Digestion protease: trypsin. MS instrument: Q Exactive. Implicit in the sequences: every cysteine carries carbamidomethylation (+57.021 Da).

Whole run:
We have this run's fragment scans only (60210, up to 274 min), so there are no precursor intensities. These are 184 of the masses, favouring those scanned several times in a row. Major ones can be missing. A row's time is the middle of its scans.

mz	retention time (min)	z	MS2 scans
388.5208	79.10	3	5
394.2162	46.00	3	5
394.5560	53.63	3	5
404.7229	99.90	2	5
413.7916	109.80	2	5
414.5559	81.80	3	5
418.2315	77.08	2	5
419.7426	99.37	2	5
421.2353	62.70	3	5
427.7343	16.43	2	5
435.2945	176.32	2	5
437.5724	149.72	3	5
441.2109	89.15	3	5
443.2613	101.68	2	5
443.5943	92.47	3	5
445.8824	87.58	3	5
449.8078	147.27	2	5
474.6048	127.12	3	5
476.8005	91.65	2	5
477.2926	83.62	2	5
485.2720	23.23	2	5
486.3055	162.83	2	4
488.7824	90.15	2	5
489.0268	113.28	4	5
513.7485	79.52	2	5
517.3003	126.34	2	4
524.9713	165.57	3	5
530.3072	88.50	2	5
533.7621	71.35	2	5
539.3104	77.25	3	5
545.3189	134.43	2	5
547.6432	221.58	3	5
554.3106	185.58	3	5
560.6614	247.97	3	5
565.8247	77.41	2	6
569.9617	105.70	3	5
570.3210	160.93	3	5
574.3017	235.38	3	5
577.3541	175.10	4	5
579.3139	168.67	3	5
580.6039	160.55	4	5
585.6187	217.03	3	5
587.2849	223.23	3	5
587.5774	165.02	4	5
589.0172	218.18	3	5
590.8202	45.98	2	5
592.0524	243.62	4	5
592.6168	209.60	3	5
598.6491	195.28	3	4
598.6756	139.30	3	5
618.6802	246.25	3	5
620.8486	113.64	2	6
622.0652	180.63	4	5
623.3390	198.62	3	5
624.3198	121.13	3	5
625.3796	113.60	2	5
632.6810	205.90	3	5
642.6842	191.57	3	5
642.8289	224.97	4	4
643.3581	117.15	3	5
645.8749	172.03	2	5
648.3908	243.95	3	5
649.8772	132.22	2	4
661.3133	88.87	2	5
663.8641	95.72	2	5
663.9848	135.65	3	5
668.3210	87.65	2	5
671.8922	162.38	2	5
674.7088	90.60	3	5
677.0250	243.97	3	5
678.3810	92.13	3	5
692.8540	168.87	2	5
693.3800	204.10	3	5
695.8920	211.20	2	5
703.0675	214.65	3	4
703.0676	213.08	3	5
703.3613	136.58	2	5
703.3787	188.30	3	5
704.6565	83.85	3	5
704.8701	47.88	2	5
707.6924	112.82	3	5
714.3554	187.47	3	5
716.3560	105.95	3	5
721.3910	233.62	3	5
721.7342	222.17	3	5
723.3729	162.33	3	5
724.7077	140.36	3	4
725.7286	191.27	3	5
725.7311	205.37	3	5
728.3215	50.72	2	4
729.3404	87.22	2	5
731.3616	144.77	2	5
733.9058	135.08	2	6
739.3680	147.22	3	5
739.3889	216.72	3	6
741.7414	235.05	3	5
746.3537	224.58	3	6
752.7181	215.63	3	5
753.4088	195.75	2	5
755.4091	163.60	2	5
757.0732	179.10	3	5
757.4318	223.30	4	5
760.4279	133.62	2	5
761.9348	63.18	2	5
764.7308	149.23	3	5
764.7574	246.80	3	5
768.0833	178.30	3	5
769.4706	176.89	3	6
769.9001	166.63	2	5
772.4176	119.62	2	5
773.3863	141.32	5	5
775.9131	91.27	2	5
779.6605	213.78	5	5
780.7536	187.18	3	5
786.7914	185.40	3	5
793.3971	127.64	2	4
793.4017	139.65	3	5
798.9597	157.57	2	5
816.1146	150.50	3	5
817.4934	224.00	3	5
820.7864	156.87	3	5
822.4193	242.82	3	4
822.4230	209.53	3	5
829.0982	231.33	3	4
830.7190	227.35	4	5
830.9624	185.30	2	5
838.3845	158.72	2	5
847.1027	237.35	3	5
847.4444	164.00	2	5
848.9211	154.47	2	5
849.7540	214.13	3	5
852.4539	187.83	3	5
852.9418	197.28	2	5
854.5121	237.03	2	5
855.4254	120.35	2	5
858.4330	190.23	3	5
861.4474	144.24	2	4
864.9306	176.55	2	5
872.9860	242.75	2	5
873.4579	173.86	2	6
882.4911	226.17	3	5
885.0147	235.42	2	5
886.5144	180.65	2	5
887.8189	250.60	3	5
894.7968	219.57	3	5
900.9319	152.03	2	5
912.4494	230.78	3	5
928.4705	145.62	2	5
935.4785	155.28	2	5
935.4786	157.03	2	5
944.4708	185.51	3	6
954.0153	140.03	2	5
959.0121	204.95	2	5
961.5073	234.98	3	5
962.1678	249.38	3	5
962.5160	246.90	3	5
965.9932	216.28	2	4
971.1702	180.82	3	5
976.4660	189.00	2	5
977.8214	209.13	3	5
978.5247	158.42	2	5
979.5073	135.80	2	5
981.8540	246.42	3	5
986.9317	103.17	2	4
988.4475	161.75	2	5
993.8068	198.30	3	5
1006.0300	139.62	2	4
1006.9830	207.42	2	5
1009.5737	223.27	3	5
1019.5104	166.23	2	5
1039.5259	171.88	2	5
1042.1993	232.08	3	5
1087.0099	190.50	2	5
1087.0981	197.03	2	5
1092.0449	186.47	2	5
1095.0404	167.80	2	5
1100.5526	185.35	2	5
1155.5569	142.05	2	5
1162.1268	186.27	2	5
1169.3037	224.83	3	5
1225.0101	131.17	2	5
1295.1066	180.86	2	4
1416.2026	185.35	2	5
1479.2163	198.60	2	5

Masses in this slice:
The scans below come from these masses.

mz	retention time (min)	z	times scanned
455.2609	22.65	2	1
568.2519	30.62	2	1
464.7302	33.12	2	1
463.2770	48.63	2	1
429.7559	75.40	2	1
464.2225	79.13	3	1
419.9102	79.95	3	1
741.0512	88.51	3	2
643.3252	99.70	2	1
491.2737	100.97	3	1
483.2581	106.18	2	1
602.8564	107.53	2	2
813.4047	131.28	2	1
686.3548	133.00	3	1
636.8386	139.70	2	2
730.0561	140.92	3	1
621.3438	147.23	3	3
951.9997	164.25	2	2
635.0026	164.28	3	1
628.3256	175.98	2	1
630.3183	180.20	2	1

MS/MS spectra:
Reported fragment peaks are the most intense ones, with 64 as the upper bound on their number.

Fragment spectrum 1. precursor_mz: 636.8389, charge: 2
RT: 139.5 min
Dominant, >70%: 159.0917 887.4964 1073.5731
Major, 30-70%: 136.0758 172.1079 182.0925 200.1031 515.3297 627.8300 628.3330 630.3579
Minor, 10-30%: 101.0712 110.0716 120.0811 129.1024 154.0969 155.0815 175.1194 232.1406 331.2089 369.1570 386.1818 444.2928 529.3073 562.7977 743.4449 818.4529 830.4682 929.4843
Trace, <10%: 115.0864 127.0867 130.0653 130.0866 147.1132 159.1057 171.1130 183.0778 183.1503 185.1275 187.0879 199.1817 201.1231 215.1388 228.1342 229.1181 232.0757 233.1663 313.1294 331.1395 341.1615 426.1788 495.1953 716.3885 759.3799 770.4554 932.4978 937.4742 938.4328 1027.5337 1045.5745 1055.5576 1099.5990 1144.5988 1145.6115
First choice: QAWGSLDALVGR
Confidence: 0.99
Identified fragments: 101.0712: a(1), 159.0917: imm. W, 172.1079: a(2), 175.1194: y(1), 182.0925: b(2)-H2O, 183.0778: b(2)-NH3, 185.1275: internal-AL, 200.1031: b(2), 201.1231: internal-SL, 229.1181: internal-LD, 232.1406: y(2), 313.1294: internal-WGS-H2O, 331.1395: internal-WGS, 331.2089: y(3), 369.1570: b(3)-NH3, 386.1818: b(3), 426.1788: b(4)-NH3, 444.2928: y(4), 515.3297: y(5), 627.8300: parent-H2O²⁺, 628.3330: parent-H2O²⁺ iso1, 630.3579: y(6), 743.4449: y(7), 830.4682: y(8), 887.4964: y(9), 1055.5576: y(10)-H2O, 1073.5731: y(10)

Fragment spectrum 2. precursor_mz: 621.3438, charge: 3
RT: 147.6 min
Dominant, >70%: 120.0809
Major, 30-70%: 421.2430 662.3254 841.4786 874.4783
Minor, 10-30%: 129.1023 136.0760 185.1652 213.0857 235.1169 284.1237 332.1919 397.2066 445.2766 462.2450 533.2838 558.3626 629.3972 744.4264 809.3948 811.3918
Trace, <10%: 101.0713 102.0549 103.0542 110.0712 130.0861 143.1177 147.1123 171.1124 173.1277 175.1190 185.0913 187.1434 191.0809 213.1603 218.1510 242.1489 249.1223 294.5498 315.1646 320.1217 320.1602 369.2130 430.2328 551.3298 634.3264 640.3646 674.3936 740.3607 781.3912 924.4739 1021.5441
First choice: LVPHGGLAEFPEAVLNAK
Confidence: 0.99
Identified fragments: 102.0549: imm. E, 110.0712: imm. H, 120.0809: imm. F, 129.1023: y(1)-H2O, 130.0861: y(1)-NH3, 143.1177: internal-GL-CO, 147.1123: y(1), 171.1124: internal-GL, 185.1652: a(2), 213.1603: b(2), 218.1510: y(2), 235.1169: internal-PH, 242.1489: internal-GLA, 315.1646: y(3)-NH3, 332.1919: y(3), 397.2066: internal-PEAV, 421.2430: y(8)²⁺, 445.2766: y(4), 462.2450: internal-PHGGL, 533.2838: internal-PHGGLA, 674.3936: b(7), 744.4264: y(7), 841.4786: y(8), 874.4783: b(9), 1021.5441: b(10)

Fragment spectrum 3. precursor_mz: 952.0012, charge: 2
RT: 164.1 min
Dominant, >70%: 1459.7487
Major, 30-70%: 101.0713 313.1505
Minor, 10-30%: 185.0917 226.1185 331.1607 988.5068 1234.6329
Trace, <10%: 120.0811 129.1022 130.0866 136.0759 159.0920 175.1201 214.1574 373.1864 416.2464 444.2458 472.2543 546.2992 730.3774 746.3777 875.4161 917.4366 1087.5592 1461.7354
First choice: TTQIPQFVLEAEGLSNR
Confidence: 0.99
Identified fragments: 101.0713: imm. Q, 120.0811: imm. F, 175.1201: y(1), 185.0917: b(2)-H2O, 226.1185: internal-PQ, 313.1505: b(3)-H2O, 331.1607: b(3), 373.1864: internal-PQF, 416.2464: a(4), 444.2458: b(4), 472.2543: y(4)-NH3, 546.2992: y(5), 730.3774: y(13)²⁺, 746.3777: y(7), 875.4161: y(8), 988.5068: y(9), 1087.5592: y(10), 1234.6329: y(11), 1459.7487: y(13)

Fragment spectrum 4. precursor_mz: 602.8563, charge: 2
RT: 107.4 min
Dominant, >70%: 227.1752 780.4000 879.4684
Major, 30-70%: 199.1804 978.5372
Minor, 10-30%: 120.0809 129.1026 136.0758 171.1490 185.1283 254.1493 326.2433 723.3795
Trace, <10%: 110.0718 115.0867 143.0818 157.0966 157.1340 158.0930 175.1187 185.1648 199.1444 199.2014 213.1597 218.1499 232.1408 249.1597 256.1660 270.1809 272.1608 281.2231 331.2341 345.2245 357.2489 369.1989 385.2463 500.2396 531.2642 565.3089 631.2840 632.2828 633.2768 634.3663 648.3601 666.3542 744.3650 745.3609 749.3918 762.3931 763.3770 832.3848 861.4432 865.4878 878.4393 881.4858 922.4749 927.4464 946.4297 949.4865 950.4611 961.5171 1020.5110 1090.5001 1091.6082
First choice: ILVVGGTGYIGR
Confidence: 0.99
Identified fragments: 129.1026: internal-VG-CO, 136.0758: imm. Y, 157.0966: internal-VG, 158.0930: y(1)-NH3, 171.1490: internal-VV-CO, 175.1187: y(1), 185.1648: internal-LV-CO, 199.1444: internal-VV, 199.1804: a(2), 213.1597: internal-LV, 227.1752: b(2), 232.1408: y(2), 256.1660: internal-VVG, 326.2433: b(3), 345.2245: y(3), 565.3089: y(5), 666.3542: y(6), 723.3795: y(7), 762.3931: y(8)-H2O, 763.3770: y(8)-NH3, 780.4000: y(8), 879.4684: y(9), 961.5171: y(10)-NH3, 978.5372: y(10)

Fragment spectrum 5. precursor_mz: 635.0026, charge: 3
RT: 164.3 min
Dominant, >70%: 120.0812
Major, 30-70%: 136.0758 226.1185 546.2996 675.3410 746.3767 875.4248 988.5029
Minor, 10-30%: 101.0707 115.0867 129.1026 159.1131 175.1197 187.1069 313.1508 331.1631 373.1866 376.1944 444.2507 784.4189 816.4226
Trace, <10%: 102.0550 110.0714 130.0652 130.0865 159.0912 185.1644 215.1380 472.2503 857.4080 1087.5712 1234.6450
Same neutral mass as scan 3, at another charge and at about the same time. Recurring here: that scan's b(4), y(1), y(5), y(7), y(8), y(9), y(10) and y(11).
First choice: TTQIPQFVLEAEGLSNR
Confidence: 0.99
Identified fragments: 101.0707: imm. Q, 102.0550: imm. E, 120.0812: imm. F, 175.1197: y(1), 226.1185: internal-PQ, 313.1508: b(3)-H2O, 331.1631: b(3), 373.1866: internal-PQF, 376.1944: y(3), 444.2507: b(4), 472.2503: y(4)-NH3, 546.2996: y(5), 675.3410: y(6), 746.3767: y(7), 816.4226: b(7), 857.4080: y(8)-H2O, 875.4248: y(8), 988.5029: y(9), 1087.5712: y(10), 1234.6450: y(11)

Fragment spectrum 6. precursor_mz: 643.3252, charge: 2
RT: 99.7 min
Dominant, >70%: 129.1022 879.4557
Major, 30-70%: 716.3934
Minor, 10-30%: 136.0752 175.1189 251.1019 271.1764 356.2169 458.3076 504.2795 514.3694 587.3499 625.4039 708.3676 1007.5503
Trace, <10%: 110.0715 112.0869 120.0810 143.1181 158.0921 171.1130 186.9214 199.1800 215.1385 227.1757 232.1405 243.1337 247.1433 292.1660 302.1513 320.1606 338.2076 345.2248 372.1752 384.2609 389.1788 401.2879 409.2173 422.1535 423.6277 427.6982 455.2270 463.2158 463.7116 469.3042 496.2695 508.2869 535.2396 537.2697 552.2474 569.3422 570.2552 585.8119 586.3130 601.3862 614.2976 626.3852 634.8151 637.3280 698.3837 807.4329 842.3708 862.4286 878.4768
First choice: DYKYEELLGR
Confidence: 0.99
Identified fragments: 112.0869: imm. R-NH3, 136.0752: imm. Y, 143.1181: internal-LG-CO, 158.0921: y(1)-NH3, 171.1130: internal-LG, 175.1189: y(1), 199.1800: internal-LL-CO, 215.1385: internal-EL-CO, 227.1757: internal-LL, 232.1405: y(2), 243.1337: internal-EL, 251.1019: a(2), 292.1660: internal-YK, 338.2076: internal-ELL-H2O, 345.2248: y(3), 356.2169: internal-ELL, 372.1752: internal-EEL, 389.1788: b(3)-H2O, 422.1535: internal-YEE, 455.2270: internal-YKY, 458.3076: y(4), 504.2795: y(8)²⁺, 535.2396: internal-YEEL, 552.2474: b(4)-H2O, 569.3422: y(5)-H2O, 570.2552: b(4), 585.8119: y(9)²⁺, 587.3499: y(5), 634.8151: parent-NH3²⁺, 698.3837: y(6)-H2O, 716.3934: y(6), 862.4286: y(7)-NH3, 879.4557: y(7), 1007.5503: y(8)

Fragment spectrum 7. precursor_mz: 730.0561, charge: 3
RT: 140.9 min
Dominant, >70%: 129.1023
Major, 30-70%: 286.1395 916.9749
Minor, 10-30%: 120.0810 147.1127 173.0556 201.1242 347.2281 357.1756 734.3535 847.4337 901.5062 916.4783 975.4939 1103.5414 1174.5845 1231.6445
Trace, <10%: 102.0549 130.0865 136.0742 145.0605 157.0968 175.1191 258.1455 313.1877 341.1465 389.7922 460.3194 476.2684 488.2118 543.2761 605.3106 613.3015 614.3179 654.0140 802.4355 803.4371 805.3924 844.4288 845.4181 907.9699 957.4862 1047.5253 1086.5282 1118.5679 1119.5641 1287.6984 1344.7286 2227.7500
First choice: DLKPENFLLANKDDDLSLK
Confidence: 0.99
Identified fragments: 102.0549: imm. E, 120.0810: imm. F, 129.1023: y(1)-H2O, 130.0865: y(1)-NH3, 147.1127: y(1), 201.1242: a(2), 341.1465: internal-PEN, 347.2281: y(3), 460.3194: y(4), 488.2118: internal-PENF, 654.0140: y(17)³⁺, 803.4371: y(14)²⁺, 805.3924: y(7), 844.4288: b(7), 907.9699: y(16)-NH3²⁺, 916.4783: y(16)²⁺, 916.9749: y(16)²⁺ iso1, 957.4862: b(8), 1047.5253: y(9), 1118.5679: y(10), 1119.5641: y(10) iso1, 1231.6445: y(11), 1344.7286: y(12)

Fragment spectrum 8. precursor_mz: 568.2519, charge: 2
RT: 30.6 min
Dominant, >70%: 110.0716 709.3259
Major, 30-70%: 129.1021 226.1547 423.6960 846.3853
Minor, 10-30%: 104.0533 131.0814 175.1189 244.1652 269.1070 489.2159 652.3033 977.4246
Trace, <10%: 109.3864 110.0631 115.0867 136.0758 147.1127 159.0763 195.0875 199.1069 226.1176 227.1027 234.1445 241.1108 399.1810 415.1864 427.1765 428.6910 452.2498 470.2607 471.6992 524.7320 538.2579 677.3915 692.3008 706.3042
First choice: SAMHGNSFER
Confidence: 0.99
Identified fragments: 104.0533: imm. M, 110.0716: imm. H, 131.0814: a(2), 159.0763: b(2), 175.1189: y(1), 195.0875: internal-HG, 241.1108: internal-MH-CO, 269.1070: internal-MH, 399.1810: a(4), 415.1864: y(7)-NH3²⁺, 423.6960: y(7)²⁺, 427.1765: b(4), 489.2159: y(8)²⁺, 524.7320: y(9)²⁺, 538.2579: y(4), 652.3033: y(5), 692.3008: y(6)-NH3, 709.3259: y(6), 846.3853: y(7), 977.4246: y(8)

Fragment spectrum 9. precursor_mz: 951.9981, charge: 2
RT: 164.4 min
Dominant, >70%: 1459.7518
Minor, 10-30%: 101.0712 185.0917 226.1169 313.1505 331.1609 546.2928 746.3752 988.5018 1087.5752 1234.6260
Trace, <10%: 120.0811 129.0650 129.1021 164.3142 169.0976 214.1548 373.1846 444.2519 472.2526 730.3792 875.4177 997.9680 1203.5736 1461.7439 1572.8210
The same neutral mass as scan 5, in a different charge state and at about the same time. Recurring here: scan 5's b(3), b(4), y(5), y(7), y(8), y(9), y(10) and y(11).
First choice: TTQIPQFVLEAEGLSNR
Confidence: 0.99
Identified fragments: 101.0712: imm. Q, 120.0811: imm. F, 185.0917: b(2)-H2O, 226.1169: internal-PQ, 313.1505: b(3)-H2O, 331.1609: b(3), 373.1846: internal-PQF, 444.2519: b(4), 472.2526: y(4)-NH3, 546.2928: y(5), 730.3792: y(13)²⁺, 746.3752: y(7), 875.4177: y(8), 988.5018: y(9), 1087.5752: y(10), 1234.6260: y(11), 1459.7518: y(13), 1572.8210: y(14)

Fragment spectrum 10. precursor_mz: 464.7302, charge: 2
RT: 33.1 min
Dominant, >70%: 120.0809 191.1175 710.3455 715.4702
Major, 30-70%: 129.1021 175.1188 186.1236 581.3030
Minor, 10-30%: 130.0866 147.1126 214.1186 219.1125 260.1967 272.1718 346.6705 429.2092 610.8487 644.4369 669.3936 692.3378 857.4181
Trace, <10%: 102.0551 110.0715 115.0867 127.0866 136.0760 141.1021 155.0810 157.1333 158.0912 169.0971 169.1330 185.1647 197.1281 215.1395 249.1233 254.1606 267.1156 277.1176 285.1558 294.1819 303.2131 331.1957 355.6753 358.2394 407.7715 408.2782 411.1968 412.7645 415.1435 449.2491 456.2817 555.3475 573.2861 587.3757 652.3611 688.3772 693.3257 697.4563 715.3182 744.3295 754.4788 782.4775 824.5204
First choice: AFEDYKR
Confidence: 0.75
Identified fragments: 102.0551: imm. E, 120.0809: imm. F, 136.0760: imm. Y, 158.0912: y(1)-NH3, 175.1188: y(1), 191.1175: a(2), 219.1125: b(2), 249.1233: internal-FE-CO, 277.1176: internal-FE, 303.2131: y(2), 346.6705: y(5)-H2O²⁺, 355.6753: y(5)²⁺, 429.2092: y(6)²⁺, 449.2491: y(3)-NH3, 581.3030: y(4), 692.3378: y(5)-H2O, 693.3257: y(5)-NH3, 710.3455: y(5), 857.4181: y(6)

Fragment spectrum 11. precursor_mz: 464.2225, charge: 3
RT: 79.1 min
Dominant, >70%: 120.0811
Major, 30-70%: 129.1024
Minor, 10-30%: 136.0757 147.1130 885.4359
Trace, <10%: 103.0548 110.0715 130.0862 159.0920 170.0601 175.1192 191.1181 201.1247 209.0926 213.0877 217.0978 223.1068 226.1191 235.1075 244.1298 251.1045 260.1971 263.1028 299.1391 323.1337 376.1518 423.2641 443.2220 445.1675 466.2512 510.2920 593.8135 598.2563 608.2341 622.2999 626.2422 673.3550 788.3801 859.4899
First choice: FDDKPDYSYLK
Confidence: 0.99
Identified fragments: 120.0811: imm. F, 129.1024: y(1)-H2O, 130.0862: y(1)-NH3, 136.0757: imm. Y, 147.1130: y(1), 213.0877: internal-PD, 223.1068: internal-YS-CO, 235.1075: a(2), 244.1298: internal-DK, 251.1045: internal-YS, 260.1971: y(2), 263.1028: b(2), 376.1518: internal-PDY, 423.2641: y(3), 443.2220: y(7)²⁺, 510.2920: y(4), 622.2999: y(10)²⁺, 626.2422: internal-PDYSY, 673.3550: y(5), 788.3801: y(6), 885.4359: y(7)

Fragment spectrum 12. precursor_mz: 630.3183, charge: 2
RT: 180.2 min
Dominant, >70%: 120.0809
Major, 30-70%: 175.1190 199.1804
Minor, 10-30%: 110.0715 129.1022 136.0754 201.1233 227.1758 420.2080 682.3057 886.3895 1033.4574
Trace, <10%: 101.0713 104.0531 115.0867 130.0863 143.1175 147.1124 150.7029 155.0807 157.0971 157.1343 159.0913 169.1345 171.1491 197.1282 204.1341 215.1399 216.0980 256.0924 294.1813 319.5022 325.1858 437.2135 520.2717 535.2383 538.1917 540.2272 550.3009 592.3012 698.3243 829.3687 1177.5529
First choice: LLFGFFDTDGK
Confidence: 0.99
Identified fragments: 120.0809: imm. F, 129.1022: y(1)-H2O, 130.0863: y(1)-NH3, 147.1124: y(1), 199.1804: a(2), 204.1341: y(2), 227.1758: b(2), 420.2080: y(4), 535.2383: y(5), 682.3057: y(6), 829.3687: y(7), 886.3895: y(8), 1033.4574: y(9)

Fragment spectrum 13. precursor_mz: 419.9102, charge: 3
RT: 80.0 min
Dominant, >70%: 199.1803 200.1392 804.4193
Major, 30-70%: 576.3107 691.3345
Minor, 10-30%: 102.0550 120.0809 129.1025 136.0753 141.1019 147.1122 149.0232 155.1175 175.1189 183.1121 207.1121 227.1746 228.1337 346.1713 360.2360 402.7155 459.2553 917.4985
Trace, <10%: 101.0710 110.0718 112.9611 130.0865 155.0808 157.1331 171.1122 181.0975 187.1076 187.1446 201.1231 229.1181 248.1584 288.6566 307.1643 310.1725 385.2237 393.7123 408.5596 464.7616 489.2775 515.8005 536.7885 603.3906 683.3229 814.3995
First choice: NILLLDSEGKR
Confidence: 0.99
Identified fragments: 102.0550: imm. E, 175.1189: y(1), 199.1803: internal-IL-CO, 200.1392: a(2), 201.1231: internal-LD-CO, 227.1746: internal-IL, 228.1337: b(2), 229.1181: internal-LD, 288.6566: y(5)²⁺, 346.1713: y(6)²⁺, 360.2360: y(3), 393.7123: y(7)-H2O²⁺, 402.7155: y(7)²⁺, 459.2553: y(8)²⁺, 489.2775: y(4), 515.8005: y(9)²⁺, 576.3107: y(5), 691.3345: y(6), 804.4193: y(7), 917.4985: y(8)

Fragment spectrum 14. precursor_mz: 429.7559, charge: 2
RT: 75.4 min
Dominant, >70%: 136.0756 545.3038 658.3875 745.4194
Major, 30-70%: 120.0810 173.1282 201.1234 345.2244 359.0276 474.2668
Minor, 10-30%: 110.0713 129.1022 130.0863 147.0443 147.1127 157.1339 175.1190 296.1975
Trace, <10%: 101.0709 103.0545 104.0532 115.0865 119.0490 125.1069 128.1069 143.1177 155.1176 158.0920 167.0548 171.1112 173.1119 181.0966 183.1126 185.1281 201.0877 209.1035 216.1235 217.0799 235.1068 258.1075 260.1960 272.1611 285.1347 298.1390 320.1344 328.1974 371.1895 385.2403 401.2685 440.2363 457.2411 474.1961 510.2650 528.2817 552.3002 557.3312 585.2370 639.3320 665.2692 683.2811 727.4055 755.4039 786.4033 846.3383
First choice: LSLAEGIR
Confidence: 0.98
Identified fragments: 143.1177: internal-GI-CO, 157.1339: internal-LA-CO, 158.0920: y(1)-NH3, 171.1112: internal-GI, 173.1282: a(2), 175.1190: y(1), 183.1126: b(2)-H2O, 185.1281: internal-LA, 201.0877: internal-AE, 201.1234: b(2), 258.1075: internal-AEG, 272.1611: internal-SLA, 296.1975: b(3)-H2O, 328.1974: y(3)-NH3, 345.2244: y(3), 371.1895: internal-LAEG, 385.2403: b(4), 457.2411: y(4)-NH3, 474.2668: y(4), 528.2817: y(5)-NH3, 545.3038: y(5), 658.3875: y(6), 727.4055: y(7)-H2O, 745.4194: y(7)

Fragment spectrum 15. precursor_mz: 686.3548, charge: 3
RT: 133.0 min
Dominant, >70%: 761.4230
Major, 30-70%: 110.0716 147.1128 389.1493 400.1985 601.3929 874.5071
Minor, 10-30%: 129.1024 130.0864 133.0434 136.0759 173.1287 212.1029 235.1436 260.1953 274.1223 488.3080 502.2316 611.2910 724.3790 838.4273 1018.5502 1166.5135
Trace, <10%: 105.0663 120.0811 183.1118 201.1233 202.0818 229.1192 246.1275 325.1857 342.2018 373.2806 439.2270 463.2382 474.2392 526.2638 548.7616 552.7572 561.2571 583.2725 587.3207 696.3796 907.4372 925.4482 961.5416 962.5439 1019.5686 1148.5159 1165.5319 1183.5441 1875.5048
First choice: VYHPNINSNGSICLDILK
Confidence: 0.99
Identified fragments: 110.0716: imm. H, 129.1024: y(1)-H2O, 130.0864: y(1)-NH3, 133.0434: imm. C(cam), 136.0759: imm. Y, 147.1128: y(1), 173.1287: internal-SI-CO, 183.1118: internal-SI-H2O, 201.1233: internal-SI, 202.0818: internal-NS, 212.1029: internal-PN, 229.1192: internal-LD, 235.1436: a(2), 246.1275: internal-IC-CO, 260.1953: y(2), 274.1223: internal-IC, 325.1857: internal-PNI, 342.2018: internal-LDI, 373.2806: y(3), 389.1493: internal-CLD, 400.1985: b(3), 439.2270: internal-PNIN, 474.2392: internal-SICL, 488.3080: y(4), 502.2316: internal-ICLD, 526.2638: internal-PNINS, 548.7616: b(10)²⁺, 583.2725: b(11)-H2O²⁺, 601.3929: y(5), 611.2910: b(5), 696.3796: a(6), 724.3790: b(6), 761.4230: y(6), 838.4273: b(7), 874.5071: y(7), 907.4372: b(8)-H2O, 925.4482: b(8), 961.5416: y(8), 1018.5502: y(9), 1165.5319: b(11)-H2O, 1166.5135: b(11)-NH3, 1183.5441: b(11)

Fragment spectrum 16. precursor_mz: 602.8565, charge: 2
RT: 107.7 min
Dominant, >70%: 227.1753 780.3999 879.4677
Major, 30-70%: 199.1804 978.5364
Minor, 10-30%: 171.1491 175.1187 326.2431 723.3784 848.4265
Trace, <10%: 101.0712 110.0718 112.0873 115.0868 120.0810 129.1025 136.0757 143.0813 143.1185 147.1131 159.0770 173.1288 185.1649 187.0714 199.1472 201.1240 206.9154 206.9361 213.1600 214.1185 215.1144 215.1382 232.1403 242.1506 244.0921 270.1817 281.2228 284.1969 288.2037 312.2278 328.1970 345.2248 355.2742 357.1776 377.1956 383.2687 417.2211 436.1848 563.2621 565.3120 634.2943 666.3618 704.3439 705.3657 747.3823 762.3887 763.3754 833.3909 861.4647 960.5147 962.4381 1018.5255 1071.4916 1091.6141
The same precursor as scan 4 and at about the same time. Recurring here: scan 4's y(2), y(3), y(5), y(6), y(7), y(8), y(9) and y(10).
First choice: ILVVGGTGYIGR
Confidence: 0.99
Identified fragments: 112.0873: imm. R-NH3, 136.0757: imm. Y, 159.0770: internal-GT, 175.1187: y(1), 185.1649: internal-LV-CO, 199.1804: a(2), 213.1600: internal-LV, 214.1185: internal-VGG, 215.1144: y(2)-NH3, 227.1753: b(2), 232.1403: y(2), 312.2278: internal-LVV, 326.2431: b(3), 328.1970: y(3)-NH3, 345.2248: y(3), 565.3120: y(5), 666.3618: y(6), 705.3657: y(7)-H2O, 723.3784: y(7), 762.3887: y(8)-H2O, 763.3754: y(8)-NH3, 780.3999: y(8), 861.4647: y(9)-H2O, 879.4677: y(9), 978.5364: y(10), 1091.6141: y(11)

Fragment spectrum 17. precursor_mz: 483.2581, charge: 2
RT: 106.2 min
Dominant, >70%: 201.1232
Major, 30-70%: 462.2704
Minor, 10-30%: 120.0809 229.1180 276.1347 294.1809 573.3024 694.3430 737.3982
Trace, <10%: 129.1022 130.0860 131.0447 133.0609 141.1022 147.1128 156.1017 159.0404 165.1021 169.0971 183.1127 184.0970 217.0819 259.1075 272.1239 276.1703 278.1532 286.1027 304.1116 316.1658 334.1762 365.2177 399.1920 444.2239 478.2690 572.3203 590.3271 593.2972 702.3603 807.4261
First choice: DIFQPAFK
Confidence: 0.99
Identified fragments: 120.0809: imm. F, 129.1022: y(1)-H2O, 130.0860: y(1)-NH3, 141.1022: internal-PA-CO, 147.1128: y(1), 169.0971: internal-PA, 201.1232: a(2), 229.1180: b(2), 276.1347: internal-FQ, 276.1703: y(2)-H2O, 294.1809: y(2), 316.1658: internal-PAF, 365.2177: y(3), 444.2239: internal-FQPA, 462.2704: y(4), 573.3024: y(5)-NH3, 590.3271: y(5), 737.3982: y(6)

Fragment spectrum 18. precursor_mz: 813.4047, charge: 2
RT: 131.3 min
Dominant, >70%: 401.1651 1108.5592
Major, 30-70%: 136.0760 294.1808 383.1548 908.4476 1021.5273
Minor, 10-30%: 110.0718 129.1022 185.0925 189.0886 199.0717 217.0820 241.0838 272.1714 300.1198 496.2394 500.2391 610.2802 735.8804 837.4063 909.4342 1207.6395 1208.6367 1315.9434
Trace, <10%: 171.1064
First choice: DTTTVSLANLNSDFK
Confidence: 0.99
Identified fragments: 129.1022: y(1)-H2O, 189.0886: a(2), 199.0717: b(2)-H2O, 217.0820: b(2), 294.1808: y(2), 300.1198: b(3)-H2O, 401.1651: b(4)-H2O, 496.2394: y(4), 500.2391: b(5)-H2O, 610.2802: y(5), 837.4063: y(7), 908.4476: y(8), 1021.5273: y(9), 1108.5592: y(10), 1207.6395: y(11), 1208.6367: y(11) iso1

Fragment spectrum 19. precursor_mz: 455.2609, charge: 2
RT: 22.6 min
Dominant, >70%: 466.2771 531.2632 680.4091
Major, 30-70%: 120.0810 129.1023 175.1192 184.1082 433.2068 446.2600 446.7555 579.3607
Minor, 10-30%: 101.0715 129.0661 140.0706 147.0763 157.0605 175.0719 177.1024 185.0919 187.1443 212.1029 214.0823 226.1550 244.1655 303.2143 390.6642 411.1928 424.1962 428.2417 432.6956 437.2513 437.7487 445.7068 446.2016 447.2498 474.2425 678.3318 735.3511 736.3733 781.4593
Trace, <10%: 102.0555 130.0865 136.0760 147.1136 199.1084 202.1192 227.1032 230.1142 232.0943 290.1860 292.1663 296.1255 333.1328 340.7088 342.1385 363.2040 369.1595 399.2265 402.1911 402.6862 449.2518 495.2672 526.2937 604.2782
First choice: QTTIYKR
Confidence: 0.99
Identified fragments: 101.0715: a(1), 136.0760: imm. Y, 175.1192: y(1), 202.1192: a(2), 212.1029: b(2)-H2O, 230.1142: b(2), 290.1860: y(4)²⁺, 303.2143: y(2), 340.7088: y(5)²⁺, 446.2600: parent-H2O²⁺, 449.2518: y(3)-NH3, 466.2771: y(3), 579.3607: y(4), 680.4091: y(5), 781.4593: y(6)

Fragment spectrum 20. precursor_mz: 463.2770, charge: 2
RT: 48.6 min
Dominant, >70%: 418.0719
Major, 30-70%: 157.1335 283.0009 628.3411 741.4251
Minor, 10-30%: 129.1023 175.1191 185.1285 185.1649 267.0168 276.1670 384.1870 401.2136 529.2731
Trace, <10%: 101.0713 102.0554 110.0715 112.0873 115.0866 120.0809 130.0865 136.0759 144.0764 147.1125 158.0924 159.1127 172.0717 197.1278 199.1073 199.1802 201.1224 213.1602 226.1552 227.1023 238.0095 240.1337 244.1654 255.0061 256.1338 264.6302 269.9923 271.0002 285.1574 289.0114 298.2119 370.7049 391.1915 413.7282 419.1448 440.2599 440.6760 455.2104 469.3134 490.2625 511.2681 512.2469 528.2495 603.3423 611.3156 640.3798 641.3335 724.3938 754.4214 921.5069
First choice: AIIVQPER
Confidence: 0.98
Identified fragments: 101.0713: imm. Q, 102.0554: imm. E, 112.0873: imm. R-NH3, 157.1335: a(2), 158.0924: y(1)-NH3, 175.1191: y(1), 185.1285: b(2), 185.1649: internal-IV-CO, 199.1073: internal-PE-CO, 213.1602: internal-IV, 227.1023: internal-PE, 256.1338: y(4)-H2O²⁺, 298.2119: b(3), 384.1870: y(3)-NH3, 401.2136: y(3), 512.2469: y(4)-NH3, 529.2731: y(4), 611.3156: y(5)-NH3, 628.3411: y(5), 724.3938: y(6)-NH3, 741.4251: y(6)

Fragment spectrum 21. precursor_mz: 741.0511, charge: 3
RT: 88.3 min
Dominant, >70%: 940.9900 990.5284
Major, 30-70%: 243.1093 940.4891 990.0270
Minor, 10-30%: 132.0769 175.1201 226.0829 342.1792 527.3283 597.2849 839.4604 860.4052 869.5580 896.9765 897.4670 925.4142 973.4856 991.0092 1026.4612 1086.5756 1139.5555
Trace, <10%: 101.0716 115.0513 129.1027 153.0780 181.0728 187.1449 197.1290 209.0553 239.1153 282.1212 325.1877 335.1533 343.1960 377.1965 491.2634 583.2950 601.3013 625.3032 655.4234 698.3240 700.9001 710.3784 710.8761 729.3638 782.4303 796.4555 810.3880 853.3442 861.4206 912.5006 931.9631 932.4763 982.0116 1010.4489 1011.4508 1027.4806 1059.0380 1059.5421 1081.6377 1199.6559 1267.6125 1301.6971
First choice: NQVSDNYYRPDLTKPALAR
Confidence: 0.99
Identified fragments: 101.0716: imm. Q, 175.1201: y(1), 226.0829: b(2)-NH3, 243.1093: b(2), 342.1792: b(3), 527.3283: y(5), 655.4234: y(6), 700.9001: y(12)²⁺, 782.4303: y(13)²⁺, 839.4604: y(14)²⁺, 869.5580: y(8), 896.9765: y(15)²⁺, 931.9631: b(16)²⁺, 940.4891: y(16)²⁺, 940.9900: y(16)²⁺ iso1, 990.0270: y(17)²⁺, 990.5284: y(17)²⁺ iso1, 1081.6377: y(10)

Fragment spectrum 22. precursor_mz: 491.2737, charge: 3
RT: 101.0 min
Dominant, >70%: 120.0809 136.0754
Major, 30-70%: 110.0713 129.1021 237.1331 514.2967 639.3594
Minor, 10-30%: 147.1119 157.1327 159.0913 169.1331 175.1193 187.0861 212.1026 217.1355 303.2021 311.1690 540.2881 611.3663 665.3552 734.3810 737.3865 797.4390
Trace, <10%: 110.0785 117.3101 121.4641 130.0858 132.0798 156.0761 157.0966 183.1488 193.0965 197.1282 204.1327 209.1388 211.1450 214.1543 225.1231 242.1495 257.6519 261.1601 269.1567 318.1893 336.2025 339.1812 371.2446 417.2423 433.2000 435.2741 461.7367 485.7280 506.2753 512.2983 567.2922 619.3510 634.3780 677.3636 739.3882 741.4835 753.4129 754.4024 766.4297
First choice: HVVVGFVGYPNVGK
Confidence: 0.99
Identified fragments: 110.0713: imm. H, 120.0809: imm. F, 129.1021: y(1)-H2O, 130.0858: y(1)-NH3, 136.0754: imm. Y, 147.1119: y(1), 157.0966: internal-VG, 204.1327: y(2), 209.1388: a(2), 212.1026: internal-PN, 237.1331: b(2), 257.6519: y(5)²⁺, 303.2021: y(3), 311.1690: internal-PNV, 318.1893: b(3)-H2O, 336.2025: b(3), 339.1812: y(6)²⁺, 417.2423: y(4), 435.2741: b(4), 514.2967: y(5), 611.3663: a(6), 639.3594: b(6), 677.3636: y(6), 734.3810: y(7)

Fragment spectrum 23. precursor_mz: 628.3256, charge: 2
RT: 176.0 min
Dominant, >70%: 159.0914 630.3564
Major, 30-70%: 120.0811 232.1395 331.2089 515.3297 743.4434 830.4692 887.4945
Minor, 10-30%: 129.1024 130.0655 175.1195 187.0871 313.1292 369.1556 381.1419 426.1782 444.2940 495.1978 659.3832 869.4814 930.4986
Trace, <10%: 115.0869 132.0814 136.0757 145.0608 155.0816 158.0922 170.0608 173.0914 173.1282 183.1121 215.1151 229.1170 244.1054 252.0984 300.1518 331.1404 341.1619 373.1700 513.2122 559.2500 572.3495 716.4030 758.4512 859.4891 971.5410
Against scan 1, this peptide measures about 17.03 Da lighter. The peaks in common include that scan's y(2), y(3), y(4), y(5), y(6), y(7), y(8) and y(9). Shifted by that mass: that scan's b(3) to 369.1556.
First choice: [Gln->pyro-Glu]-QAWGSLDALVGR
Confidence: 0.99
Identified fragments: 145.0608: internal-GS, 155.0816: a(2), 158.0922: y(1)-NH3, 159.0914: imm. W, 175.1195: y(1), 215.1151: y(2)-NH3, 229.1170: internal-LD, 232.1395: y(2), 313.1292: internal-WGS-H2O, 331.1404: internal-WGS, 331.2089: y(3), 341.1619: a(3), 369.1556: b(3), 373.1700: internal-GSLD, 426.1782: b(4), 444.2940: y(4), 495.1978: b(5)-H2O, 513.2122: b(5), 515.3297: y(5), 630.3564: y(6), 743.4434: y(7), 830.4692: y(8), 869.4814: y(9)-H2O, 887.4945: y(9)

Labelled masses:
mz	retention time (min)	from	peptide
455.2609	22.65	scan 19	QTTIYKR
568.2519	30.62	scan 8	SAMHGNSFER
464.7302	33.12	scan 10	AFEDYKR (uncertain)
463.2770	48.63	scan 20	AIIVQPER
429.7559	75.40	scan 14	LSLAEGIR
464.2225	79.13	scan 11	FDDKPDYSYLK
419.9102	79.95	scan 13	NILLLDSEGKR
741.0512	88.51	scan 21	NQVSDNYYRPDLTKPALAR
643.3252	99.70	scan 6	DYKYEELLGR
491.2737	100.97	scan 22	HVVVGFVGYPNVGK
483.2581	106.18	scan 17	DIFQPAFK
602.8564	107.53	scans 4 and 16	ILVVGGTGYIGR
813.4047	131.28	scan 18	DTTTVSLANLNSDFK
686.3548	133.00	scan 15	VYHPNINSNGSICLDILK
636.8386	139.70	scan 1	QAWGSLDALVGR
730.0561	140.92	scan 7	DLKPENFLLANKDDDLSLK
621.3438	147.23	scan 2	LVPHGGLAEFPEAVLNAK
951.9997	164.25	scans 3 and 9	TTQIPQFVLEAEGLSNR
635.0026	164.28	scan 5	TTQIPQFVLEAEGLSNR
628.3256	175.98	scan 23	[Gln->pyro-Glu]-QAWGSLDALVGR
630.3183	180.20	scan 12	LLFGFFDTDGK